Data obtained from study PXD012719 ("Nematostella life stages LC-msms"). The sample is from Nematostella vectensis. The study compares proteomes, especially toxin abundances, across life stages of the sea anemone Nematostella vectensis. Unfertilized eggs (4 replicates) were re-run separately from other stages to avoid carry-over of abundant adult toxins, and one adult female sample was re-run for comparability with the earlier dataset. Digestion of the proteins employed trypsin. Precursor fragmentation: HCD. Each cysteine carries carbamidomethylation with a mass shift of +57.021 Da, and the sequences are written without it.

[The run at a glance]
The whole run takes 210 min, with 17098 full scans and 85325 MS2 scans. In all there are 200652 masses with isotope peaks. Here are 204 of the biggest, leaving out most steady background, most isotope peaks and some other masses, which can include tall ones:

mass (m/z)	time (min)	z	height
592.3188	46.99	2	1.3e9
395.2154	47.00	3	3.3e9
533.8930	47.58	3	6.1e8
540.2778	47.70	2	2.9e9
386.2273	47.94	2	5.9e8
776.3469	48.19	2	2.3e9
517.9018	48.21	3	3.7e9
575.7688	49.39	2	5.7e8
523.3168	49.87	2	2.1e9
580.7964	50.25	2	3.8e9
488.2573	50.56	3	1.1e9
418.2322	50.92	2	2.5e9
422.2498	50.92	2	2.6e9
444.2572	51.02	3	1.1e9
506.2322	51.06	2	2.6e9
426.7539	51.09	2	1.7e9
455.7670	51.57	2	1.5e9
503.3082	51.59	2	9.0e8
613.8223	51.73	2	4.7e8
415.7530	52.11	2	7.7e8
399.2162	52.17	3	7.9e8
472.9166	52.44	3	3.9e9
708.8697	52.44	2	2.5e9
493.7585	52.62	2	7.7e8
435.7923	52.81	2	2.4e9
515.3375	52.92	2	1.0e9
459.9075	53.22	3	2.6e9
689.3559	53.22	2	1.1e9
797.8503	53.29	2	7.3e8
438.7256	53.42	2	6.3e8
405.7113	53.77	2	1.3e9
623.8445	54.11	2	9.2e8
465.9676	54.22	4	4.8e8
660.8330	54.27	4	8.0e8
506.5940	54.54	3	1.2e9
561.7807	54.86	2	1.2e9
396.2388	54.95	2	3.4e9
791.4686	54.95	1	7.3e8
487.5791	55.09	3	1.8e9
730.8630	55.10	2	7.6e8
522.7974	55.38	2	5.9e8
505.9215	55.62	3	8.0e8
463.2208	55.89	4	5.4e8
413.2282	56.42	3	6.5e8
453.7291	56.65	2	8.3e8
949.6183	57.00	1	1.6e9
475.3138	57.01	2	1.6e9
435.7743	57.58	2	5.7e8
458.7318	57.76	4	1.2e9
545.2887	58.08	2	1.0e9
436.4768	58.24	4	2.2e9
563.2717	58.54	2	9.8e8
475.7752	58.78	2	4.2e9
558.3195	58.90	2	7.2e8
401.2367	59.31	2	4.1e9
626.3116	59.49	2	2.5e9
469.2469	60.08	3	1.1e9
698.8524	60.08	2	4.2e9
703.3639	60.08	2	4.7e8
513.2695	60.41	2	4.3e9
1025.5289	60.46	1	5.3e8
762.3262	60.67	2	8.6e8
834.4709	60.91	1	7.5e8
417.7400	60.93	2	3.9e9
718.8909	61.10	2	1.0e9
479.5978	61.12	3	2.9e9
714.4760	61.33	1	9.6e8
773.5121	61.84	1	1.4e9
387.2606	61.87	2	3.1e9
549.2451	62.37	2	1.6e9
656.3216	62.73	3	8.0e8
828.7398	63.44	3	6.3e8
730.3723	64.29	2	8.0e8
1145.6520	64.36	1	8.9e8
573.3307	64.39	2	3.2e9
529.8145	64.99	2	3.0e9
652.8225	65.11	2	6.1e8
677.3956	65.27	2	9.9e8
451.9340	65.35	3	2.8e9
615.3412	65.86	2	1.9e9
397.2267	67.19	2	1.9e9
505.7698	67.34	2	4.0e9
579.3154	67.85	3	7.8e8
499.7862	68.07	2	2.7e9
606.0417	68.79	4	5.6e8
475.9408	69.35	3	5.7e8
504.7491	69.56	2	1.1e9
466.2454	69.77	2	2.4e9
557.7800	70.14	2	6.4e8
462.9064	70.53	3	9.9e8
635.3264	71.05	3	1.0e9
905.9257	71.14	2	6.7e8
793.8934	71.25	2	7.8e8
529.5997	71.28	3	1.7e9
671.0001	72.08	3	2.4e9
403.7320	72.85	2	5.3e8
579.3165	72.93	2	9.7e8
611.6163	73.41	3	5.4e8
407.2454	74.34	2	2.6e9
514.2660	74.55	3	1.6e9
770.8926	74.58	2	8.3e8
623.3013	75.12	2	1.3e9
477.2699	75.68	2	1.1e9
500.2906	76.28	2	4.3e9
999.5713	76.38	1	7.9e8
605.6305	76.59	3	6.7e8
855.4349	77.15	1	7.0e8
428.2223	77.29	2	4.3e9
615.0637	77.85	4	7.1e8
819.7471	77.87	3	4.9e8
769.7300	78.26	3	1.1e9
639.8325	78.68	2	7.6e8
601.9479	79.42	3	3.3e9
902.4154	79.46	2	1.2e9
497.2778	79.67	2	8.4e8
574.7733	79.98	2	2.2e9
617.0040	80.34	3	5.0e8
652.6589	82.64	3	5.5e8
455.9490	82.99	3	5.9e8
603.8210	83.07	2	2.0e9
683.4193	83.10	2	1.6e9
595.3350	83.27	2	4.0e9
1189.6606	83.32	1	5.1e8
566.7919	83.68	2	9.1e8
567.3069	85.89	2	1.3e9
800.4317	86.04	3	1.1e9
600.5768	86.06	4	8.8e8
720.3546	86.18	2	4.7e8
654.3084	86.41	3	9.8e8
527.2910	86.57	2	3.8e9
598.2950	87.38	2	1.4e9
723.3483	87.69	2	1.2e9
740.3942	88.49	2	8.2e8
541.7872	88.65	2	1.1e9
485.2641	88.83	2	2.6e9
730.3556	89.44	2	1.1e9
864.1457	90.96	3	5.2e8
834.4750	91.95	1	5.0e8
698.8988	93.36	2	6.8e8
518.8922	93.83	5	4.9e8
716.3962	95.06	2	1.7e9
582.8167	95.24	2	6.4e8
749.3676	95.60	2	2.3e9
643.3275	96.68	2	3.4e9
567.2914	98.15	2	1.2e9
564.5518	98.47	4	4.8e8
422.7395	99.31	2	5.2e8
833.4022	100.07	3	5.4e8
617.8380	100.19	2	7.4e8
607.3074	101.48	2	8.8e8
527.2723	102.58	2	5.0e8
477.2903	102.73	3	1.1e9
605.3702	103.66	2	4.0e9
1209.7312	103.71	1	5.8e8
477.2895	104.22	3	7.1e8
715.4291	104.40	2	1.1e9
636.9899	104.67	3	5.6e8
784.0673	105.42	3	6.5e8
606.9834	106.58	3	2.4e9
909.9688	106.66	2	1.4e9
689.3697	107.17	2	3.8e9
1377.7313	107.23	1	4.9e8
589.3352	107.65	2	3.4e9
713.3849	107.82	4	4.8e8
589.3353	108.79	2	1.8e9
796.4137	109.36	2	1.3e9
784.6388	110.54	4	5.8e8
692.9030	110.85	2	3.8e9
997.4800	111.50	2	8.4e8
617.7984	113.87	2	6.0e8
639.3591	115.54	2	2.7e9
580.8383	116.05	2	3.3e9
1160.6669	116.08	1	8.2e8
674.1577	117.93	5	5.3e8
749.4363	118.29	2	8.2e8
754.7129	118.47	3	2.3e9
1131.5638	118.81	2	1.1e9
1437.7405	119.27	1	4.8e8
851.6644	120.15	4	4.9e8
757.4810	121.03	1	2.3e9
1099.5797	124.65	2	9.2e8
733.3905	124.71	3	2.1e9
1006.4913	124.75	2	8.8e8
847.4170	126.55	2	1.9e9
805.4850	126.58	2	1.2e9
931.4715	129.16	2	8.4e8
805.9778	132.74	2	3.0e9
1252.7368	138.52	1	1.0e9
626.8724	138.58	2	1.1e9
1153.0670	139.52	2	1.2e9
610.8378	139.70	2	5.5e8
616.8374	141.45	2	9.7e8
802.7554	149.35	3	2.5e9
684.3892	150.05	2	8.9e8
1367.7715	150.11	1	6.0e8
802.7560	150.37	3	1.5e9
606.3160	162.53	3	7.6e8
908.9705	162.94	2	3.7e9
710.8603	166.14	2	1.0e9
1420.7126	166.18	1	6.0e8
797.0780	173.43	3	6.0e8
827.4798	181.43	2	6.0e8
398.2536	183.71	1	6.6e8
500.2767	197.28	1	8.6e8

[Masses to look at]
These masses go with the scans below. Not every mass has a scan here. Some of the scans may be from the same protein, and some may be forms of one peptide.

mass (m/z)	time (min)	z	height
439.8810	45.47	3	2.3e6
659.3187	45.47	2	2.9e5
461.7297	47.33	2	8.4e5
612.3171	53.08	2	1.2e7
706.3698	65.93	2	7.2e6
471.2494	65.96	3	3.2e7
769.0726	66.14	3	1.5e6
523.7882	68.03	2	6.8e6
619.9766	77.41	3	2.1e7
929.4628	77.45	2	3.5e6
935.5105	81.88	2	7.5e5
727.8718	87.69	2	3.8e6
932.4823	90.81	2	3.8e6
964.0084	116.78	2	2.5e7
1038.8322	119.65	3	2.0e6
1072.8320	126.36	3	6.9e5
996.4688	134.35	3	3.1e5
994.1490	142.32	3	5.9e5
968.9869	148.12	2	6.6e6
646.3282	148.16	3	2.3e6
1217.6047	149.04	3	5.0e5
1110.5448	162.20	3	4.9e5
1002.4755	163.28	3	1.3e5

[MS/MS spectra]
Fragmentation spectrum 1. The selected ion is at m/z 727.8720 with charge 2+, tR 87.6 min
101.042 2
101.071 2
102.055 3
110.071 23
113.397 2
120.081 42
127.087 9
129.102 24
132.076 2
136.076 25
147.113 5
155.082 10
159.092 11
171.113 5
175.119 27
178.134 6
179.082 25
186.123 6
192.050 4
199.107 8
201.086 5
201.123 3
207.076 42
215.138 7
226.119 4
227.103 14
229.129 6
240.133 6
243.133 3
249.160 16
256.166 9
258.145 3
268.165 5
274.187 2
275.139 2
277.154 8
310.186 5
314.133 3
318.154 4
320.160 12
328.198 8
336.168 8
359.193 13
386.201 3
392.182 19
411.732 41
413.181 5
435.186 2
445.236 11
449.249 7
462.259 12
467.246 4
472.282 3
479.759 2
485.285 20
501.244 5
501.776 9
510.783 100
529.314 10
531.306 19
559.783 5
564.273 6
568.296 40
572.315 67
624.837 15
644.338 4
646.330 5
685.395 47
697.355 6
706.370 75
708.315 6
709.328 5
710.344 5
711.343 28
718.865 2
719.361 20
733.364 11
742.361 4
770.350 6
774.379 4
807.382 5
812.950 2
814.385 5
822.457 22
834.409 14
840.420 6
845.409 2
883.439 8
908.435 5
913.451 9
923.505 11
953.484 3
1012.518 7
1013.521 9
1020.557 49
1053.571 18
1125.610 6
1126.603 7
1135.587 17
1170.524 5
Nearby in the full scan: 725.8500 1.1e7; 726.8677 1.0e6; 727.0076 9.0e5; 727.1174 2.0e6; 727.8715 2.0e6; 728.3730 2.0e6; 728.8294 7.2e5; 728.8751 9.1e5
Proposed sequence: (+43.01)-YIDPTHISPNVR (confidence 0.85)
Peaks accounted for: 110.071 [Imm-H], 136.076 [Imm-Y], 171.113 [int(PT-CO)], 175.119 [y1], 179.082 [a1], 199.107 [int(PT)], 201.123 [int(IS)], 207.076 [b1], 274.187 [y2], 314.133 [int(DPT)], 318.154 [int(PTH-H2O)], 320.160 [b2], 336.168 [int(PTH)], 411.732 [y7 2+], 435.186 [b3], 449.249 [int(PTHI)], 462.259 [y8 2+], 485.285 [y4], 501.776 [y9-H2O 2+], 510.783 [y9 2+], 559.783 [y10-NH3 2+], 568.296 [y10 2+], 572.315 [y5], 624.837 [y11 2+], 685.395 [y6], 718.865 [parent-H2O 2+], 719.361 [parent-NH3 2+], 770.350 [b6], 822.457 [y7], 923.505 [y8], 1020.557 [y9], 1135.587 [y10]

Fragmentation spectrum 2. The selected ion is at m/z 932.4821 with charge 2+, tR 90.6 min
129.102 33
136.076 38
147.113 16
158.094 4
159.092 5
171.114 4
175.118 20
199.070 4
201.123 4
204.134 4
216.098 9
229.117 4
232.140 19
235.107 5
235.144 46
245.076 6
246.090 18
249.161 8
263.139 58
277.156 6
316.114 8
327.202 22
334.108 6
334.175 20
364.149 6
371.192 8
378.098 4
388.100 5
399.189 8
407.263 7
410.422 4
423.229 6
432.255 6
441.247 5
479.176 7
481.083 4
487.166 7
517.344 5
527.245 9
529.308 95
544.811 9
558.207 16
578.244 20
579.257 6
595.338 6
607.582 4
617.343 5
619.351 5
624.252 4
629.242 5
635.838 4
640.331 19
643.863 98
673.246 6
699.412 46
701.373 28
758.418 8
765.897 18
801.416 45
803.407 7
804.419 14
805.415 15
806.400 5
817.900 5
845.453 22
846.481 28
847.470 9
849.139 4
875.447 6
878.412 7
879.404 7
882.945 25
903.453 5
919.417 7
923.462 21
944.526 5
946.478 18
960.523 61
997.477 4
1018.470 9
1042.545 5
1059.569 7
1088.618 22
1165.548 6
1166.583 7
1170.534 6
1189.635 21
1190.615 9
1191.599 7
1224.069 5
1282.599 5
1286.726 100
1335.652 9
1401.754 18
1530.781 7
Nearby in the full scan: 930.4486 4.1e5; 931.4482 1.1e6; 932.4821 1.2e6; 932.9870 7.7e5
Proposed sequence: VYAEDPTKNFGLPSIGR (confidence 0.99)
Peaks accounted for: 136.076 [Imm-Y], 158.094 [y1-NH3], 171.114 [int(GL)], 175.118 [y1], 201.123 [int(SI)], 232.140 [y2], 235.107 [int(YA)], 235.144 [a2], 245.076 [int(ED)], 263.139 [b2], 316.114 [int(AED)], 327.202 [int(PTK)], 334.175 [b3], 364.149 [int(YAE)], 432.255 [y4], 441.247 [int(PTKN)], 479.176 [int(YAED)], 529.308 [y5], 544.811 [y10 2+], 578.244 [b5], 595.338 [y11 2+], 643.863 [y12 2+], 699.412 [y7], 701.373 [y13 2+], 765.897 [y14 2+], 801.416 [y15 2+], 846.481 [y8], 882.945 [y16 2+], 960.523 [y9], 1088.618 [y10], 1165.548 [b10], 1286.726 [y12], 1335.652 [b12], 1401.754 [y13], 1530.781 [y14]

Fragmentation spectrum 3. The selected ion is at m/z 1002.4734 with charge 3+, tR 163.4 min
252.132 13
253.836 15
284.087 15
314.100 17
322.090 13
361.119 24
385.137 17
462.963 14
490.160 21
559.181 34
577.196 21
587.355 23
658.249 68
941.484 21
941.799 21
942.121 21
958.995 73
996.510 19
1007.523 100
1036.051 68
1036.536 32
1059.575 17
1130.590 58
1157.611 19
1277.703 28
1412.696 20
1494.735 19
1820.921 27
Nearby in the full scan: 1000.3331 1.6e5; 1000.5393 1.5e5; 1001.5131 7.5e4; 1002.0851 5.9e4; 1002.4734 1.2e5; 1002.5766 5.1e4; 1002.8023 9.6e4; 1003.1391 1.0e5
Proposed sequence: (+43.01)-MADESVCVGPPPTGASYLNMNAILDAIR (confidence 0.40)
Peaks accounted for: 361.119 [b3], 490.160 [b4], 559.181 [b5-H2O], 577.196 [b5], 587.355 [y5], 658.249 [b6-H2O], 958.995 [y18 2+], 1007.523 [y19 2+], 1036.051 [y20 2+], 1130.590 [y10]

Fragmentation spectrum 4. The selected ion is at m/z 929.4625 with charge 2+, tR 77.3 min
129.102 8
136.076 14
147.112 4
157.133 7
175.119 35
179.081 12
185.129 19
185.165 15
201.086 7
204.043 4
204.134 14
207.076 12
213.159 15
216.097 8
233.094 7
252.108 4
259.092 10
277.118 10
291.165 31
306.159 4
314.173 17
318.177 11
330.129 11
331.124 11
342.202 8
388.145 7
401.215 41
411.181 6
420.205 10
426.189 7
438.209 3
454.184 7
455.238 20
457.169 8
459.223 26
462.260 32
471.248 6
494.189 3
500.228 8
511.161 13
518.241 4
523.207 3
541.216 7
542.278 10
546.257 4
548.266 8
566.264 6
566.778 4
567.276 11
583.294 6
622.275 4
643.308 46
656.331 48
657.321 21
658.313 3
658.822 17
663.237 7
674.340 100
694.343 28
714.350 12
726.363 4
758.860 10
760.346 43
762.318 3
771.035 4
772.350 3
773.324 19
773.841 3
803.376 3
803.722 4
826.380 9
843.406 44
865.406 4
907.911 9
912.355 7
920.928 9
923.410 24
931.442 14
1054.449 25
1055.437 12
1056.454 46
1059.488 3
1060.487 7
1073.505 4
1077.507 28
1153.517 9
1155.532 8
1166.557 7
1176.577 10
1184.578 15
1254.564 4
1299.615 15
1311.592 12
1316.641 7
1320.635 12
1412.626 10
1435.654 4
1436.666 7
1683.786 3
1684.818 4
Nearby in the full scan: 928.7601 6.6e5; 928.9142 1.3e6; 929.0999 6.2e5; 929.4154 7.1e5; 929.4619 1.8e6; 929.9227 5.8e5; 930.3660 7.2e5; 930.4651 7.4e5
Proposed sequence: VIEEAPSPFVDPDMRR (confidence 0.99)
Peaks accounted for: 175.119 [y1], 185.165 [a2], 213.159 [b2], 330.129 [int(EEA)], 342.202 [b3], 459.223 [int(PFVD)], 462.260 [y3], 471.248 [b4], 500.228 [int(PDMR)], 542.278 [b5], 566.778 [y9 2+], 643.308 [int(PSPFVD)], 656.331 [y5-H2O], 657.321 [y5-NH3], 658.822 [y11 2+], 674.340 [y5], 694.343 [y12 2+], 726.363 [b7], 758.860 [y13 2+], 772.350 [y6-NH3], 1166.557 [b11-H2O], 1184.578 [b11], 1299.615 [y11-NH3], 1316.641 [y11], 1683.786 [b15]

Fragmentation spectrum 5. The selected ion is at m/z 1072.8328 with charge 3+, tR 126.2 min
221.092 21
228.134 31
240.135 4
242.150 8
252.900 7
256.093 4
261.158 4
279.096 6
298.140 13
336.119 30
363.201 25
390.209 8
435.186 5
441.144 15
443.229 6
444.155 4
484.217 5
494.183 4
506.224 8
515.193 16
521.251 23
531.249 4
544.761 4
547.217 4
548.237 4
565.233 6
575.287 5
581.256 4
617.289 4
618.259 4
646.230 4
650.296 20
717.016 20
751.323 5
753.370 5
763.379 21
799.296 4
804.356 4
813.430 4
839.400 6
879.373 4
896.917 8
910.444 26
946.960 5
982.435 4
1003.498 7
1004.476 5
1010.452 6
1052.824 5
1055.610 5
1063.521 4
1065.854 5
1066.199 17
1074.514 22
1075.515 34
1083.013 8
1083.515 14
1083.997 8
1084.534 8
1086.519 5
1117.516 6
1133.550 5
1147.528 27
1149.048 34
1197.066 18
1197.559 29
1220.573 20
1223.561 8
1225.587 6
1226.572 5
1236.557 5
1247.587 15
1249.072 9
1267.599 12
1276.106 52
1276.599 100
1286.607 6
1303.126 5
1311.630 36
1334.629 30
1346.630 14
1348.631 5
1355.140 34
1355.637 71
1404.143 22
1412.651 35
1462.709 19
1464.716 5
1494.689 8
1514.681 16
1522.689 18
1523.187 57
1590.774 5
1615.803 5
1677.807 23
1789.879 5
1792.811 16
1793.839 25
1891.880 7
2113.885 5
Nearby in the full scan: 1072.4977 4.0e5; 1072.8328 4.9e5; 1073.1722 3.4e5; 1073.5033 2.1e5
Proposed sequence: AVGYDSAGTVECLVDSQKNFYFLEMNTR selected as M+2 (confidence 0.99)
Peaks accounted for: 221.092 [int(GY)], 228.134 [b3], 261.158 [int(FL)], 279.096 [int(YD)], 336.119 [int(GYD)], 390.209 [y3], 435.186 [int(VGYD)], 506.224 [b5], 521.251 [y4], 650.296 [y5], 763.379 [y6], 804.356 [b9-H2O], 839.400 [y13 2+], 896.917 [y14 2+], 910.444 [y7], 1074.514 [y17-NH3 2+], 1083.013 [y17 2+], 1083.515 [y17 2+ iso1], 1147.528 [y18 2+], 1197.066 [y19 2+], 1197.559 [y19 2+ iso1], 1220.573 [y9], 1226.572 [b22 2+], 1247.587 [y20 2+], 1267.599 [y21-NH3 2+], 1276.106 [y21 2+], 1276.599 [y21 2+ iso1], 1303.126 [y22-NH3 2+], 1311.630 [y22 2+], 1334.629 [y10], 1346.630 [y23-NH3 2+], 1355.140 [y23 2+], 1355.637 [y23 2+ iso1], 1404.143 [b25-H2O 2+], 1412.651 [y24 2+], 1462.709 [y11], 1522.689 [y26 2+], 1523.187 [y26 2+ iso1], 1590.774 [y12], 1677.807 [y13], 1792.811 [y14], 1891.880 [y15]

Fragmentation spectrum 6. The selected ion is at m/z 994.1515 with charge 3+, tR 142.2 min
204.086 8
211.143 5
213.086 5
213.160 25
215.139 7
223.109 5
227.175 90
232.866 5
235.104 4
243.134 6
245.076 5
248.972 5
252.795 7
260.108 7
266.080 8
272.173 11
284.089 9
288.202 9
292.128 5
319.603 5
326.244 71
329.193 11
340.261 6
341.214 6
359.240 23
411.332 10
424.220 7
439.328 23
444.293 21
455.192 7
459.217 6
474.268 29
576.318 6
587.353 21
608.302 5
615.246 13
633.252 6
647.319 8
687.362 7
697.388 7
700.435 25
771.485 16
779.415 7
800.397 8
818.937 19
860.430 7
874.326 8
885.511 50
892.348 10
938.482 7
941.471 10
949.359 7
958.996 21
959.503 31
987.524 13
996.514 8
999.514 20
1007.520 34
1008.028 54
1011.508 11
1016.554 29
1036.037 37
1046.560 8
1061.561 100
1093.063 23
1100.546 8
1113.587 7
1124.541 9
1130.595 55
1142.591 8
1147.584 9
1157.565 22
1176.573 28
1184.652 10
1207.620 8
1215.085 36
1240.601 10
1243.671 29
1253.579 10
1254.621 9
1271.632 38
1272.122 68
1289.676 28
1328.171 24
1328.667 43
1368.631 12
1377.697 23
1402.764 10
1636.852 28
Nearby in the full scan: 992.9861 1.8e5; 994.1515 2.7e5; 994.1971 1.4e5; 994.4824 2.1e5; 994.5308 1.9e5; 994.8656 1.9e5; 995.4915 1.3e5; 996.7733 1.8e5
Proposed sequence: MADESVCVGP(+15.99)PPTGASYLNMNAILDAIR selected as M+2 (confidence 0.65) / M(+15.99)ADESVCVGPPPTGASYLNMNAILDAIR selected as M+2 (confidence 0.15)
Too few site-determining ions to place the modification firmly.
Fragments explained for the first candidate: 288.202 [y2], 359.240 [y3], 424.220 [int(PPTGA)], 474.268 [y4], 587.353 [y5], 615.246 [b6-H2O], 633.252 [b6], 700.435 [y6], 885.511 [y8], 892.348 [b8], 949.359 [b9], 958.996 [y18 2+], 959.503 [y18 2+ iso1], 999.514 [y9-NH3], 1016.554 [y9], 1130.595 [y10], 1243.671 [y11]

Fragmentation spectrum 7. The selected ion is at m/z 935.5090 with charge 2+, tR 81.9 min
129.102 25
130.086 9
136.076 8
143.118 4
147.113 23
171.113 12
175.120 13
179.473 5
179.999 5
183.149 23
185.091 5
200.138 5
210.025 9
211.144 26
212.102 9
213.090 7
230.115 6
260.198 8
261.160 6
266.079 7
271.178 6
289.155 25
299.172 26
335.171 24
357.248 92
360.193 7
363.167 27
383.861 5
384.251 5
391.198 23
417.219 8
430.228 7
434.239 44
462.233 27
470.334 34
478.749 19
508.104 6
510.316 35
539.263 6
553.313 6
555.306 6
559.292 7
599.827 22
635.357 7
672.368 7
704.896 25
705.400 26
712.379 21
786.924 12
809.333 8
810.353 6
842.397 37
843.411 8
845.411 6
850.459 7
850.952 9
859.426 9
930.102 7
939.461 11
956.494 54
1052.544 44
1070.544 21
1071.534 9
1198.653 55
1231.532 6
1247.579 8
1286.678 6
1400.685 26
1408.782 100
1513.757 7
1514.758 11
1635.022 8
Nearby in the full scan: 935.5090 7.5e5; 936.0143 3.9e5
Proposed sequence: VAAGYPLPMKQEDIPLK (confidence 0.99)
Peaks accounted for: 129.102 [y1-H2O], 130.086 [y1-NH3], 136.076 [Imm-Y], 143.118 [a2], 147.113 [y1], 171.113 [b2], 183.149 [int(PL-CO)], 211.144 [int(PL)], 260.198 [y2], 271.178 [a4], 299.172 [b4], 357.248 [y3], 363.167 [int(AAGY)], 434.239 [a5], 462.233 [b5], 470.334 [y4], 559.292 [b6], 599.827 [y10 2+], 672.368 [b7], 704.896 [y12 2+], 705.400 [y12 2+ iso1], 850.459 [y15 2+], 1198.653 [y10], 1400.685 [b13], 1408.782 [y12], 1513.757 [b14], 1514.758 [b14 iso1]

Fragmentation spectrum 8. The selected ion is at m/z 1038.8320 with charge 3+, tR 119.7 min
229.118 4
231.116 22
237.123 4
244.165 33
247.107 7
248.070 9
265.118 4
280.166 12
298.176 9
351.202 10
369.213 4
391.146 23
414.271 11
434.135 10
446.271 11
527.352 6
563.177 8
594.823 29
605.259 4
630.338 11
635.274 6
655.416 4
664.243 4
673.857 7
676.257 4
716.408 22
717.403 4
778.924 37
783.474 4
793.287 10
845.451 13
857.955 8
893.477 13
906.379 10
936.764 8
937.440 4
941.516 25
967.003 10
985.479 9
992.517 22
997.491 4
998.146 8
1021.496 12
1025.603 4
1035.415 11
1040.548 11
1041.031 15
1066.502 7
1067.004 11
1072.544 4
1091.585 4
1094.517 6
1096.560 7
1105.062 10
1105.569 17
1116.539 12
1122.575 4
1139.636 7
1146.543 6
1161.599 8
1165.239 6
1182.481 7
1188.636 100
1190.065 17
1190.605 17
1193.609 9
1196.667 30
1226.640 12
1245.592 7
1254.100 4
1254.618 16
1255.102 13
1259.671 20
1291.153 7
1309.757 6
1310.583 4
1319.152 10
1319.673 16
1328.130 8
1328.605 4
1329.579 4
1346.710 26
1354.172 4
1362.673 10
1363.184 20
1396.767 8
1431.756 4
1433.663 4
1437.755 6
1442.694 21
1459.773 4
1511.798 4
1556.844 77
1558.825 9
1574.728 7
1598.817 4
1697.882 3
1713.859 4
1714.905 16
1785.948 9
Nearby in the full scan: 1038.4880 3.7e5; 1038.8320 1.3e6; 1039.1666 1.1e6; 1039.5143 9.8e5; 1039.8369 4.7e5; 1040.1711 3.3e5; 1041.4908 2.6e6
Proposed sequence: MVCSGEEIEFFAGTPLSAPVFEGNVNGKK (confidence 0.99)
Peaks accounted for: 231.116 [b2], 248.070 [int(CS)], 280.166 [int(PLS-H2O)], 298.176 [int(PLS)], 369.213 [int(GTPL)], 391.146 [b3], 434.135 [int(CSGE)], 446.271 [y4], 594.823 [y11 2+], 630.338 [y12 2+], 664.243 [b6], 673.857 [y13 2+], 716.408 [y7], 778.924 [y15 2+], 793.287 [b7], 845.451 [y8], 857.955 [y17 2+], 893.477 [y18 2+], 906.379 [b8], 967.003 [y19 2+], 992.517 [y9], 1035.415 [b9], 1040.548 [y20 2+], 1091.585 [y10], 1096.560 [y21-NH3 2+], 1105.062 [y21 2+], 1105.569 [y21 2+ iso1], 1161.599 [y22 2+], 1182.481 [b10], 1188.636 [y11], 1259.671 [y12], 1319.152 [y25 2+], 1346.710 [y13], 1354.172 [y26-NH3 2+], 1362.673 [y26 2+], 1363.184 [y26 2+ iso1], 1442.694 [y27 2+], 1459.773 [y14], 1556.844 [y15], 1697.882 [y17-NH3], 1714.905 [y17], 1785.948 [y18]

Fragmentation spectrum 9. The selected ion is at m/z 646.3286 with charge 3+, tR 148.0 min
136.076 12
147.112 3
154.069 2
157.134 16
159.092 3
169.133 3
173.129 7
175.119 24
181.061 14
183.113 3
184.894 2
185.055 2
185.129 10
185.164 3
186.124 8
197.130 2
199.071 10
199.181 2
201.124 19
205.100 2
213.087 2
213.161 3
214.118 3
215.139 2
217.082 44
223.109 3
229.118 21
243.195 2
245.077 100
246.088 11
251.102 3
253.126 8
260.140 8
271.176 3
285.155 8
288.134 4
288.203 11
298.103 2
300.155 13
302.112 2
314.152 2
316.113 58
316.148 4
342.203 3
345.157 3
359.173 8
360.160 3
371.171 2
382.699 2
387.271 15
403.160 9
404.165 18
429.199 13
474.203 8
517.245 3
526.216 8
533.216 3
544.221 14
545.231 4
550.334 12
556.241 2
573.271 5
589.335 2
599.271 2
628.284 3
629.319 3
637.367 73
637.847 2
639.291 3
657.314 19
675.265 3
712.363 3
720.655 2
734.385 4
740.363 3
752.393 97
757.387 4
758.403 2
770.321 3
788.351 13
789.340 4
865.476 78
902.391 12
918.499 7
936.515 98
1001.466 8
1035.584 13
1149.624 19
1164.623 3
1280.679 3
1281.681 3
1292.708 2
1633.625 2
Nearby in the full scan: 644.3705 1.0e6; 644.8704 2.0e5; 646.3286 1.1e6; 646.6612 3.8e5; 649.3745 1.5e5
Proposed sequence: DEAIDLMNVALDSYVIR (confidence 0.99)
Peaks accounted for: 136.076 [Imm-Y], 157.134 [int(AI-CO)], 175.119 [y1], 185.129 [int(AI)], 185.164 [int(VI-CO)], 186.124 [int(NV-CO)], 201.124 [int(ID-CO)], 213.161 [int(VI)], 214.118 [int(NV)], 217.082 [a2], 223.109 [int(SY-CO)], 229.118 [int(ID)], 245.077 [b2], 246.088 [int(MN)], 251.102 [int(SY)], 271.176 [y2-NH3], 285.155 [int(NVA)], 288.203 [y2], 298.103 [b3-H2O], 300.155 [int(AID)], 316.113 [b3], 316.148 [int(LDS)], 342.203 [int(IDL)], 345.157 [int(MNV)], 359.173 [int(LMN)], 360.160 [int(DLM)], 387.271 [y3], 429.199 [b4], 474.203 [int(DLMN)], 526.216 [b5-H2O], 544.221 [b5], 550.334 [y4], 629.319 [a6], 637.367 [y5], 639.291 [b6-H2O], 657.314 [b6], 734.385 [y6-H2O], 752.393 [y6], 788.351 [b7], 865.476 [y7], 902.391 [b8], 918.499 [y8-H2O], 936.515 [y8], 1001.466 [b9], 1035.584 [y9], 1149.624 [y10], 1280.679 [y11], 1281.681 [y11 iso1]

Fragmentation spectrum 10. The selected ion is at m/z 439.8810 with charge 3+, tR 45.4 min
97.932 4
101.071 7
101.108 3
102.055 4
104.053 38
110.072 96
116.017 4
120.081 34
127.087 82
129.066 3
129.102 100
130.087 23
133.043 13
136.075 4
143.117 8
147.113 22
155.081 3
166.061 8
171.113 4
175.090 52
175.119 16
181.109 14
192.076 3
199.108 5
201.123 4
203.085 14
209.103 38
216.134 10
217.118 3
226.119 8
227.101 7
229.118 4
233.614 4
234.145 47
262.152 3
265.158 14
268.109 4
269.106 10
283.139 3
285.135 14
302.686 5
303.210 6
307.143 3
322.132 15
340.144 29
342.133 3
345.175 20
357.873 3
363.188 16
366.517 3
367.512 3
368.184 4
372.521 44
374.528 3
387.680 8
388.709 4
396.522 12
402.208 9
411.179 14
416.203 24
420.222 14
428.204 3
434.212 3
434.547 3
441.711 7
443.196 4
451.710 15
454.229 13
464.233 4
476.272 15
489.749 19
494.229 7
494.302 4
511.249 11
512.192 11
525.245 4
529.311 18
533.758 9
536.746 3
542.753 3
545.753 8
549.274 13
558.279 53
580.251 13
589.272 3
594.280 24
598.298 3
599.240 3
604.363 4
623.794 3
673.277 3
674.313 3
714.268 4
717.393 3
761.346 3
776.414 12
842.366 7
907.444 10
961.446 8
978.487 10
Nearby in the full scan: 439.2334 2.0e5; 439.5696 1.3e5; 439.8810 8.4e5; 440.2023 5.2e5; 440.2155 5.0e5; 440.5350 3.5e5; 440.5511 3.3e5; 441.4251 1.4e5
Proposed sequence: AMHAMGDKIESK (confidence 0.99)
Peaks accounted for: 101.108 [Imm-K], 102.055 [Imm-E], 104.053 [Imm-M], 110.072 [Imm-H], 129.102 [y1-H2O], 130.087 [y1-NH3], 147.113 [y1], 175.090 [a2], 181.109 [int(HA-CO)], 203.085 [b2], 209.103 [int(HA)], 216.134 [y2-H2O], 217.118 [y2-NH3], 234.145 [y2], 269.106 [int(MH)], 302.686 [y5 2+], 322.132 [b3-H2O], 340.144 [b3], 345.175 [y3-H2O], 363.188 [y3], 372.521 [y10 3+], 388.709 [y7 2+], 411.179 [b4], 416.203 [y11 3+], 434.212 [parent-NH3 3+], 434.547 [parent-NH3 3+ iso1], 454.229 [y8 2+], 476.272 [y4], 489.749 [y9 2+], 542.753 [b10 2+], 549.274 [y10-H2O 2+], 558.279 [y10 2+], 599.240 [b6], 604.363 [y5], 623.794 [y11 2+], 714.268 [b7], 776.414 [y7], 842.366 [b8], 907.444 [y8], 978.487 [y9]

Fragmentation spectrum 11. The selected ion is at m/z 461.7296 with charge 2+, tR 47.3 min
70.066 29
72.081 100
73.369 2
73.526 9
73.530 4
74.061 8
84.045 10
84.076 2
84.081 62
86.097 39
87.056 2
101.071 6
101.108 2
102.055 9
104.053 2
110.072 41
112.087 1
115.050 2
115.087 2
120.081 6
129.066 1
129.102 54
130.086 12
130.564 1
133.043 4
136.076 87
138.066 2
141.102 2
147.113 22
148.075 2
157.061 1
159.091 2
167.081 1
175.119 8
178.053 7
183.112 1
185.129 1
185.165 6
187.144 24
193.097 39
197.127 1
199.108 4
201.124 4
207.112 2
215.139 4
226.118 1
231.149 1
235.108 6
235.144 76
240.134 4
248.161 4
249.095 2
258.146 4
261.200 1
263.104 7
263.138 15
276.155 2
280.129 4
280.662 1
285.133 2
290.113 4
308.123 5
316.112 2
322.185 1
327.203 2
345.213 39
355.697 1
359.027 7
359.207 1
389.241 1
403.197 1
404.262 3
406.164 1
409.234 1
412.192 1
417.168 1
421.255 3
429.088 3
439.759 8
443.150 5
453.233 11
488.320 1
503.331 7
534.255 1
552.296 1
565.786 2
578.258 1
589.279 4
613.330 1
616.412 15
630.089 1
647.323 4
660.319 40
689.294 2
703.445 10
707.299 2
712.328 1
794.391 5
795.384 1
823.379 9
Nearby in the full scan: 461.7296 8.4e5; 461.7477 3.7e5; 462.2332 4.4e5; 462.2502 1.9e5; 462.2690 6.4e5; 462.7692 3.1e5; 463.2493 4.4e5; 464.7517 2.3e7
Compared with scan 2, this peptide measures about 941.50 Da lighter. The peaks in common include scan 2's b2. Shifted by that mass, divided by the ion's charge: that scan's y10 to 147.113 (y1 here), y12 to 345.213 (y3 here), y14 to 589.279 (y5 here), y16 2+ to 412.192 (y7 2+ here).
Proposed sequence: VYAEDPTK (confidence 0.99)
Peaks accounted for: 70.066 [Imm-P], 72.081 [Imm-V], 74.061 [Imm-T], 84.045 [Imm-E-H2O], 84.081 [Imm-K-NH3], 101.108 [Imm-K], 102.055 [Imm-E], 129.102 [y1-H2O], 130.086 [y1-NH3], 136.076 [Imm-Y], 147.113 [y1], 199.108 [int(PT)], 207.112 [int(YA-CO)], 235.108 [int(YA)], 235.144 [a2], 248.161 [y2], 263.138 [b2], 316.112 [int(AED)], 327.203 [y3-H2O], 345.213 [y3], 412.192 [y7 2+], 589.279 [y5], 660.319 [y6], 823.379 [y7]
Further peaks fit a co-eluting peptide: KFEELEK (2+), giving 276.155 [y2], 389.241 [y3], 534.255 [b4], 647.323 [y5], 794.391 [y6]

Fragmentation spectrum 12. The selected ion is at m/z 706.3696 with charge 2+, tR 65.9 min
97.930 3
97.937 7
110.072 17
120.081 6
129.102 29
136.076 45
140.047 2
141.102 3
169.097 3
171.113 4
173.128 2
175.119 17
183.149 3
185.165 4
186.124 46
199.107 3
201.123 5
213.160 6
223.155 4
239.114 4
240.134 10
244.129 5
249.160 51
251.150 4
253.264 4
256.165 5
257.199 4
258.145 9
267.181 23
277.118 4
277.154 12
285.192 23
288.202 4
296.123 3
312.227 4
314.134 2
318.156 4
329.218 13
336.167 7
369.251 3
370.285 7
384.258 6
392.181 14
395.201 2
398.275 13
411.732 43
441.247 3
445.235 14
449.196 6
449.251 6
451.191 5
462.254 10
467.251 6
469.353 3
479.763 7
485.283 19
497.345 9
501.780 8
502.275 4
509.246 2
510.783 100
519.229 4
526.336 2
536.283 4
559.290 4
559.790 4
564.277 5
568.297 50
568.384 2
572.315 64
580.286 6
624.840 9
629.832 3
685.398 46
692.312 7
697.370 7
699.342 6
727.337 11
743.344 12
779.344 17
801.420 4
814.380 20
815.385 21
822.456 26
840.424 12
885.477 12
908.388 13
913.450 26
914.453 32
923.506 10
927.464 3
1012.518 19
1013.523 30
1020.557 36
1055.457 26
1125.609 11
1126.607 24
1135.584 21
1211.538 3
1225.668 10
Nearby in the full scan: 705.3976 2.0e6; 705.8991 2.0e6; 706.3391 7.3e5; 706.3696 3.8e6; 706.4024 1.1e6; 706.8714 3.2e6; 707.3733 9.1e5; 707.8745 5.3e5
Compared with scan 1, this peptide measures about 43.00 Da lighter. Shared peaks include that scan's y7 2+, y8, y8 2+, y9, y9 2+, y10, y10 2+ and y11 2+. Shifted by that mass: that scan's b2 to 277.154, b3 to 392.181, b6 to 727.337.
Proposed sequence: YIDPTHISPNVR (confidence 0.99)
Peaks accounted for: 110.072 [Imm-H], 136.076 [Imm-Y], 171.113 [int(PT-CO)], 175.119 [y1], 199.107 [int(PT)], 223.155 [int(HI-CO)], 239.114 [int(TH)], 249.160 [a2], 251.150 [int(HI)], 277.154 [b2], 296.123 [int(DPT-H2O)], 314.134 [int(DPT)], 318.156 [int(PTH-H2O)], 336.167 [int(PTH)], 392.181 [b3], 411.732 [y7 2+], 449.251 [int(PTHI)], 451.191 [int(DPTH)], 462.254 [y8 2+], 485.283 [y4], 501.780 [y9-H2O 2+], 510.783 [y9 2+], 536.283 [int(PTHIS)], 559.290 [y10-H2O 2+], 559.790 [y10-H2O 2+ iso1], 568.297 [y10 2+], 572.315 [y5], 624.840 [y11 2+], 685.398 [y6], 697.370 [parent-H2O 2+], 699.342 [a6], 727.337 [b6], 822.456 [y7], 840.424 [b7], 923.506 [y8], 927.464 [b8], 1020.557 [y9], 1135.584 [y10]
Further peaks fit a co-eluting peptide: ISGVFESGSVGGCR (2+), giving 201.123 [b2], 258.145 [b3], 692.312 [y7], 779.344 [y8], 908.388 [y9], 1055.457 [y10], 1211.538 [y12]

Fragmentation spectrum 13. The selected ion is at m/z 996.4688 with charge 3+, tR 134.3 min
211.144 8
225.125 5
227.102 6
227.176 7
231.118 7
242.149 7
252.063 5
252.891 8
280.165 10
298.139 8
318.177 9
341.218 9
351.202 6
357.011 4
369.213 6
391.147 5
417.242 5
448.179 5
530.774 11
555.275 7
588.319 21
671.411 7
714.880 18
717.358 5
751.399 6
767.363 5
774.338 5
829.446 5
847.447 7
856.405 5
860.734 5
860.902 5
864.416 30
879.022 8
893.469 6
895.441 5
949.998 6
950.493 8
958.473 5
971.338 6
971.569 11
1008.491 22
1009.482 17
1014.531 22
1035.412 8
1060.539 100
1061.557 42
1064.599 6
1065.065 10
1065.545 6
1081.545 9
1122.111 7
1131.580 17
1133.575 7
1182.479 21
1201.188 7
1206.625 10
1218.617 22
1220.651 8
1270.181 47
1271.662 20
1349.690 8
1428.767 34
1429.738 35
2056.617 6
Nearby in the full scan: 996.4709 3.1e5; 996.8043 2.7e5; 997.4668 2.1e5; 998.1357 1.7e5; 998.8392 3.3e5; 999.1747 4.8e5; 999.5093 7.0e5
Proposed sequence: MVCSGEEIEFFAGTPLSAPVFEGNVNGK selected as M+1 (confidence 0.99)
Peaks accounted for: 231.118 [b2], 318.177 [y3], 369.213 [int(GTPL)], 391.147 [b3], 417.242 [y4], 530.774 [y10 2+], 588.319 [y6], 714.880 [y14 2+], 717.358 [y7], 829.446 [y17 2+], 864.416 [y8], 1035.412 [b9], 1060.539 [y10], 1131.580 [y11], 1182.479 [b10], 1218.617 [y12], 1428.767 [y14]

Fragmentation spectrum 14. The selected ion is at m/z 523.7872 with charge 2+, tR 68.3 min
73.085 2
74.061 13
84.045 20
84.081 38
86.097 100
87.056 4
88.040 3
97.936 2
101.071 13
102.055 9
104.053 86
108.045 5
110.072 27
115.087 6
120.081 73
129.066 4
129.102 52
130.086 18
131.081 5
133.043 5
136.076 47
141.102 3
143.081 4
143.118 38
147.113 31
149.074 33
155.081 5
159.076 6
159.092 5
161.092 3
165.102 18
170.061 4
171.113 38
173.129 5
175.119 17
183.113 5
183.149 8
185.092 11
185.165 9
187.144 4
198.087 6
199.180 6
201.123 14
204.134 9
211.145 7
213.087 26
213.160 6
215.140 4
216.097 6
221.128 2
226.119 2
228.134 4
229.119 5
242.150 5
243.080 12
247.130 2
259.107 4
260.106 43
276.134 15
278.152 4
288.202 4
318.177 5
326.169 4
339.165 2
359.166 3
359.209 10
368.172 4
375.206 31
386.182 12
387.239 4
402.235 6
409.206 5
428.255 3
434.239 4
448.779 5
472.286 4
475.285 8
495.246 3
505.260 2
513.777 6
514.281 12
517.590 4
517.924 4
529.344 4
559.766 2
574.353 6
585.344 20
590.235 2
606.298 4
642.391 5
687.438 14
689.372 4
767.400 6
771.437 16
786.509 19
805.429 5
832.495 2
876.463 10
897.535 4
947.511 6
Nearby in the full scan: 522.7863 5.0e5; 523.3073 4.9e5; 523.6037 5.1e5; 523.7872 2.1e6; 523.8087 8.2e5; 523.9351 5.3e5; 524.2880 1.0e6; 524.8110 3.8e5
Compared with scan 7, this peptide measures about 823.44 Da lighter. The peaks in common include scan 7's b2 and y1. Shifted by that mass: that scan's y10 to 375.206 (y3 here), y12 to 585.344 (y5 here).
Proposed sequence: VAAGYPLPMK (confidence 0.99)
Peaks accounted for: 84.081 [Imm-K-NH3], 86.097 [Imm-L/I], 104.053 [Imm-M], 129.102 [y1-H2O], 130.086 [y1-NH3], 136.076 [Imm-Y], 143.118 [a2], 147.113 [y1], 171.113 [b2], 242.150 [b3], 278.152 [y2], 375.206 [y3], 585.344 [y5], 805.429 [y7], 876.463 [y8], 947.511 [y9]

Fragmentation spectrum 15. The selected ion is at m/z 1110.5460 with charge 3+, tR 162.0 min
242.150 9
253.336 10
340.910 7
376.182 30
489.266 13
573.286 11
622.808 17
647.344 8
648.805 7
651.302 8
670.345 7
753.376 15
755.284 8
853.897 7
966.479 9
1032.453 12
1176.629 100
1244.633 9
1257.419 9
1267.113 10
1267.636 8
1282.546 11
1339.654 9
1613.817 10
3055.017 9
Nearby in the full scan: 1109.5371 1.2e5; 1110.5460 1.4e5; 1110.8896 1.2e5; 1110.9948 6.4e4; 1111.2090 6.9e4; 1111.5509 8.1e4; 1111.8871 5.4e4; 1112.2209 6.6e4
Proposed sequence: VTAEQTSWELVCSLLGESYPINVTYIGDGK (confidence 0.90)
Peaks accounted for: 376.182 [y4], 489.266 [y5], 670.345 [y12 2+], 753.376 [y7], 966.479 [y9], 1032.453 [b9], 1176.629 [y11], 1244.633 [b11]

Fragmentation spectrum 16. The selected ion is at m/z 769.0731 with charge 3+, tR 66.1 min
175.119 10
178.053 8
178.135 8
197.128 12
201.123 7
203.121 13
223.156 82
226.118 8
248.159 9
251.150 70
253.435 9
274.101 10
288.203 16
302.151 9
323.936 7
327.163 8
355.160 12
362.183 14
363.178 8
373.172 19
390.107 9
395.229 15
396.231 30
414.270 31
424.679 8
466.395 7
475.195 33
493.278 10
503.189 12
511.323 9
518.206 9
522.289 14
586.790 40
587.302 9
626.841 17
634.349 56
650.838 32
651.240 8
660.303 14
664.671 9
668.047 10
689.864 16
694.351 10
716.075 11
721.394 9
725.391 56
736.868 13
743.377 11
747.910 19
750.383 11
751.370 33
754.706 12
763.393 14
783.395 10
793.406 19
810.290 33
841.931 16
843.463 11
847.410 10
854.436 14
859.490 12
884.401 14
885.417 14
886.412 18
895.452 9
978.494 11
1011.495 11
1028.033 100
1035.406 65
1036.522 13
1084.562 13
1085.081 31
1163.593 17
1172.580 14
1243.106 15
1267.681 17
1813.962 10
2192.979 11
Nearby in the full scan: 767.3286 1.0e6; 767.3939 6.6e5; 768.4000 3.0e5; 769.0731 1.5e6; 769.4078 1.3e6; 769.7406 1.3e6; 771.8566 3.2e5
Proposed sequence: HIEIQVIGDKHGNAVYLNER (confidence 0.99)
Peaks accounted for: 175.119 [y1], 223.156 [a2], 251.150 [b2], 362.183 [b3-H2O], 493.278 [b4], 586.790 [y10 2+], 626.841 [b11-H2O 2+], 650.838 [y11 2+], 694.351 [y5], 721.394 [b13 2+], 736.868 [y13 2+], 763.393 [parent-NH3 3+], 793.406 [y6], 978.494 [y8], 1028.033 [y18 2+], 1084.562 [y19 2+], 1172.580 [y10]

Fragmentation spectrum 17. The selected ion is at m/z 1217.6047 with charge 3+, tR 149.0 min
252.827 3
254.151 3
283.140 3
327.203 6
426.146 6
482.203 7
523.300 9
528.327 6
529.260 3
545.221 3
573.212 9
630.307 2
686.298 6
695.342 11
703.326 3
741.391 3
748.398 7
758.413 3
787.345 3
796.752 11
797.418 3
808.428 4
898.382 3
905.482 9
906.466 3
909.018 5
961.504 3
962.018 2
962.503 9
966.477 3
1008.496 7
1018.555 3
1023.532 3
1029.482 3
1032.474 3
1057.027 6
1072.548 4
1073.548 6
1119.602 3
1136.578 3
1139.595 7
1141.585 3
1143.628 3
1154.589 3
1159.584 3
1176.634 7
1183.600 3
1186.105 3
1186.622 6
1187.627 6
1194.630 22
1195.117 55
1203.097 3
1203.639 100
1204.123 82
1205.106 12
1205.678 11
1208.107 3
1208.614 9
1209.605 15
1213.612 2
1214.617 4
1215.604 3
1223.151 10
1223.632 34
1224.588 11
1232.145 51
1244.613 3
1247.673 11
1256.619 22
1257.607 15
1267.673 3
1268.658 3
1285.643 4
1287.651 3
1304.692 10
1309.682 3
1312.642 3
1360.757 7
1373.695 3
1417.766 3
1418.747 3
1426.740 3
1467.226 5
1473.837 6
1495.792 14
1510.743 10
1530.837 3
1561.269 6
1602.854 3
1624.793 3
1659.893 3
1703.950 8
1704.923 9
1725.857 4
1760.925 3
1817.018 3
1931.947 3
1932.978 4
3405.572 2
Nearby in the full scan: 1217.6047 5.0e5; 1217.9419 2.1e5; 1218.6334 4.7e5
Proposed sequence: VTAEQTSWELVCSLLGESYPINVTYIGDGKYR selected as M+2 (confidence 0.90)
Peaks accounted for: 254.151 [b3-H2O], 523.300 [y4], 529.260 [b5], 630.307 [b6], 695.342 [y6], 748.398 [y13 2+], 808.428 [y7], 966.477 [y17 2+], 1032.474 [b9], 1072.548 [y9], 1073.548 [y9 iso1], 1154.589 [y10-NH3], 1203.097 [y21 2+], 1244.613 [b11], 1285.643 [y11], 1373.695 [y24 2+], 1495.792 [y13], 1624.793 [y28 2+], 1931.947 [y17]

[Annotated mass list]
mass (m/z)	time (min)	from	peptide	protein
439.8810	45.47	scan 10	AMHAMGDKIESK	Propionyl-CoA carboxylase alpha chain, mitochondrial (A7SLP5)
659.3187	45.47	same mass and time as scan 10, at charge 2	AMHAMGDKIESK	Propionyl-CoA carboxylase alpha chain, mitochondrial (A7SLP5)
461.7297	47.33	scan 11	VYAEDPTK	Propionyl-CoA carboxylase alpha chain, mitochondrial (A7SLP5)
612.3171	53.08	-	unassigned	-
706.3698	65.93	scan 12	YIDPTHISPNVR	Propionyl-CoA carboxylase alpha chain, mitochondrial (A7SLP5)
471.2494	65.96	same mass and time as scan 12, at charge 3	YIDPTHISPNVR	Propionyl-CoA carboxylase alpha chain, mitochondrial (A7SLP5)
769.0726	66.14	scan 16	HIEIQVIGDKHGNAVYLNER	Propionyl-CoA carboxylase alpha chain, mitochondrial (A7SLP5)
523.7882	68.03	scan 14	VAAGYPLPMK	Propionyl-CoA carboxylase alpha chain, mitochondrial (A7SLP5)
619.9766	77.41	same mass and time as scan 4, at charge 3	VIEEAPSPFVDPDMRR	Propionyl-CoA carboxylase alpha chain, mitochondrial (A7SLP5)
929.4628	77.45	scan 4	VIEEAPSPFVDPDMRR	Propionyl-CoA carboxylase alpha chain, mitochondrial (A7SLP5)
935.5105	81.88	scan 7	VAAGYPLPMKQEDIPLK	Propionyl-CoA carboxylase alpha chain, mitochondrial (A7SLP5)
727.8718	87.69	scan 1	(+43.01)-YIDPTHISPNVR	Propionyl-CoA carboxylase alpha chain, mitochondrial (A7SLP5)
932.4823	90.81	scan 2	VYAEDPTKNFGLPSIGR	Propionyl-CoA carboxylase alpha chain, mitochondrial (A7SLP5)
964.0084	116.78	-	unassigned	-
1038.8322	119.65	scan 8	MVCSGEEIEFFAGTPLSAPVFEGNVNGKK	Propionyl-CoA carboxylase alpha chain, mitochondrial (A7SLP5)
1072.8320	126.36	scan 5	AVGYDSAGTVECLVDSQKNFYFLEMNTR selected as M+2	Propionyl-CoA carboxylase alpha chain, mitochondrial (A7SLP5)
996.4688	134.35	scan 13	MVCSGEEIEFFAGTPLSAPVFEGNVNGK selected as M+1	Propionyl-CoA carboxylase alpha chain, mitochondrial (A7SLP5)
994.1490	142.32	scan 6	MADESVCVGP(+15.99)PPTGASYLNMNAILDAIR selected as M+2 (site uncertain)	Propionyl-CoA carboxylase alpha chain, mitochondrial (A7SLP5)
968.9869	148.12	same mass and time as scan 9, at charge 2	DEAIDLMNVALDSYVIR	Propionyl-CoA carboxylase alpha chain, mitochondrial (A7SLP5)
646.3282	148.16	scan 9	DEAIDLMNVALDSYVIR	Propionyl-CoA carboxylase alpha chain, mitochondrial (A7SLP5)
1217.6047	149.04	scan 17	VTAEQTSWELVCSLLGESYPINVTYIGDGKYR selected as M+2	Propionyl-CoA carboxylase alpha chain, mitochondrial (A7SLP5)
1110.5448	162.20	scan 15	VTAEQTSWELVCSLLGESYPINVTYIGDGK	Propionyl-CoA carboxylase alpha chain, mitochondrial (A7SLP5)
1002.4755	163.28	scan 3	(+43.01)-MADESVCVGPPPTGASYLNMNAILDAIR (only a guess)	Propionyl-CoA carboxylase alpha chain, mitochondrial (A7SLP5), if the peptide is right

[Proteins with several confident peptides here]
- Scans 1, 2, 4, 5, 6, 7, 8, 9, 10, 11, 12, 13, 14, 15, 16 and 17: 15 peptides of Propionyl-CoA carboxylase alpha chain, mitochondrial (NEMVEDRAFT_v1g171935, A7SLP5). These scans cover residues 91-118, 156-167, 244-263, 274-289, 301-328, 351-367, 375-391, 395-406, 436-452 and 529-589 of its 710 residues. Scan 3 may belong here too.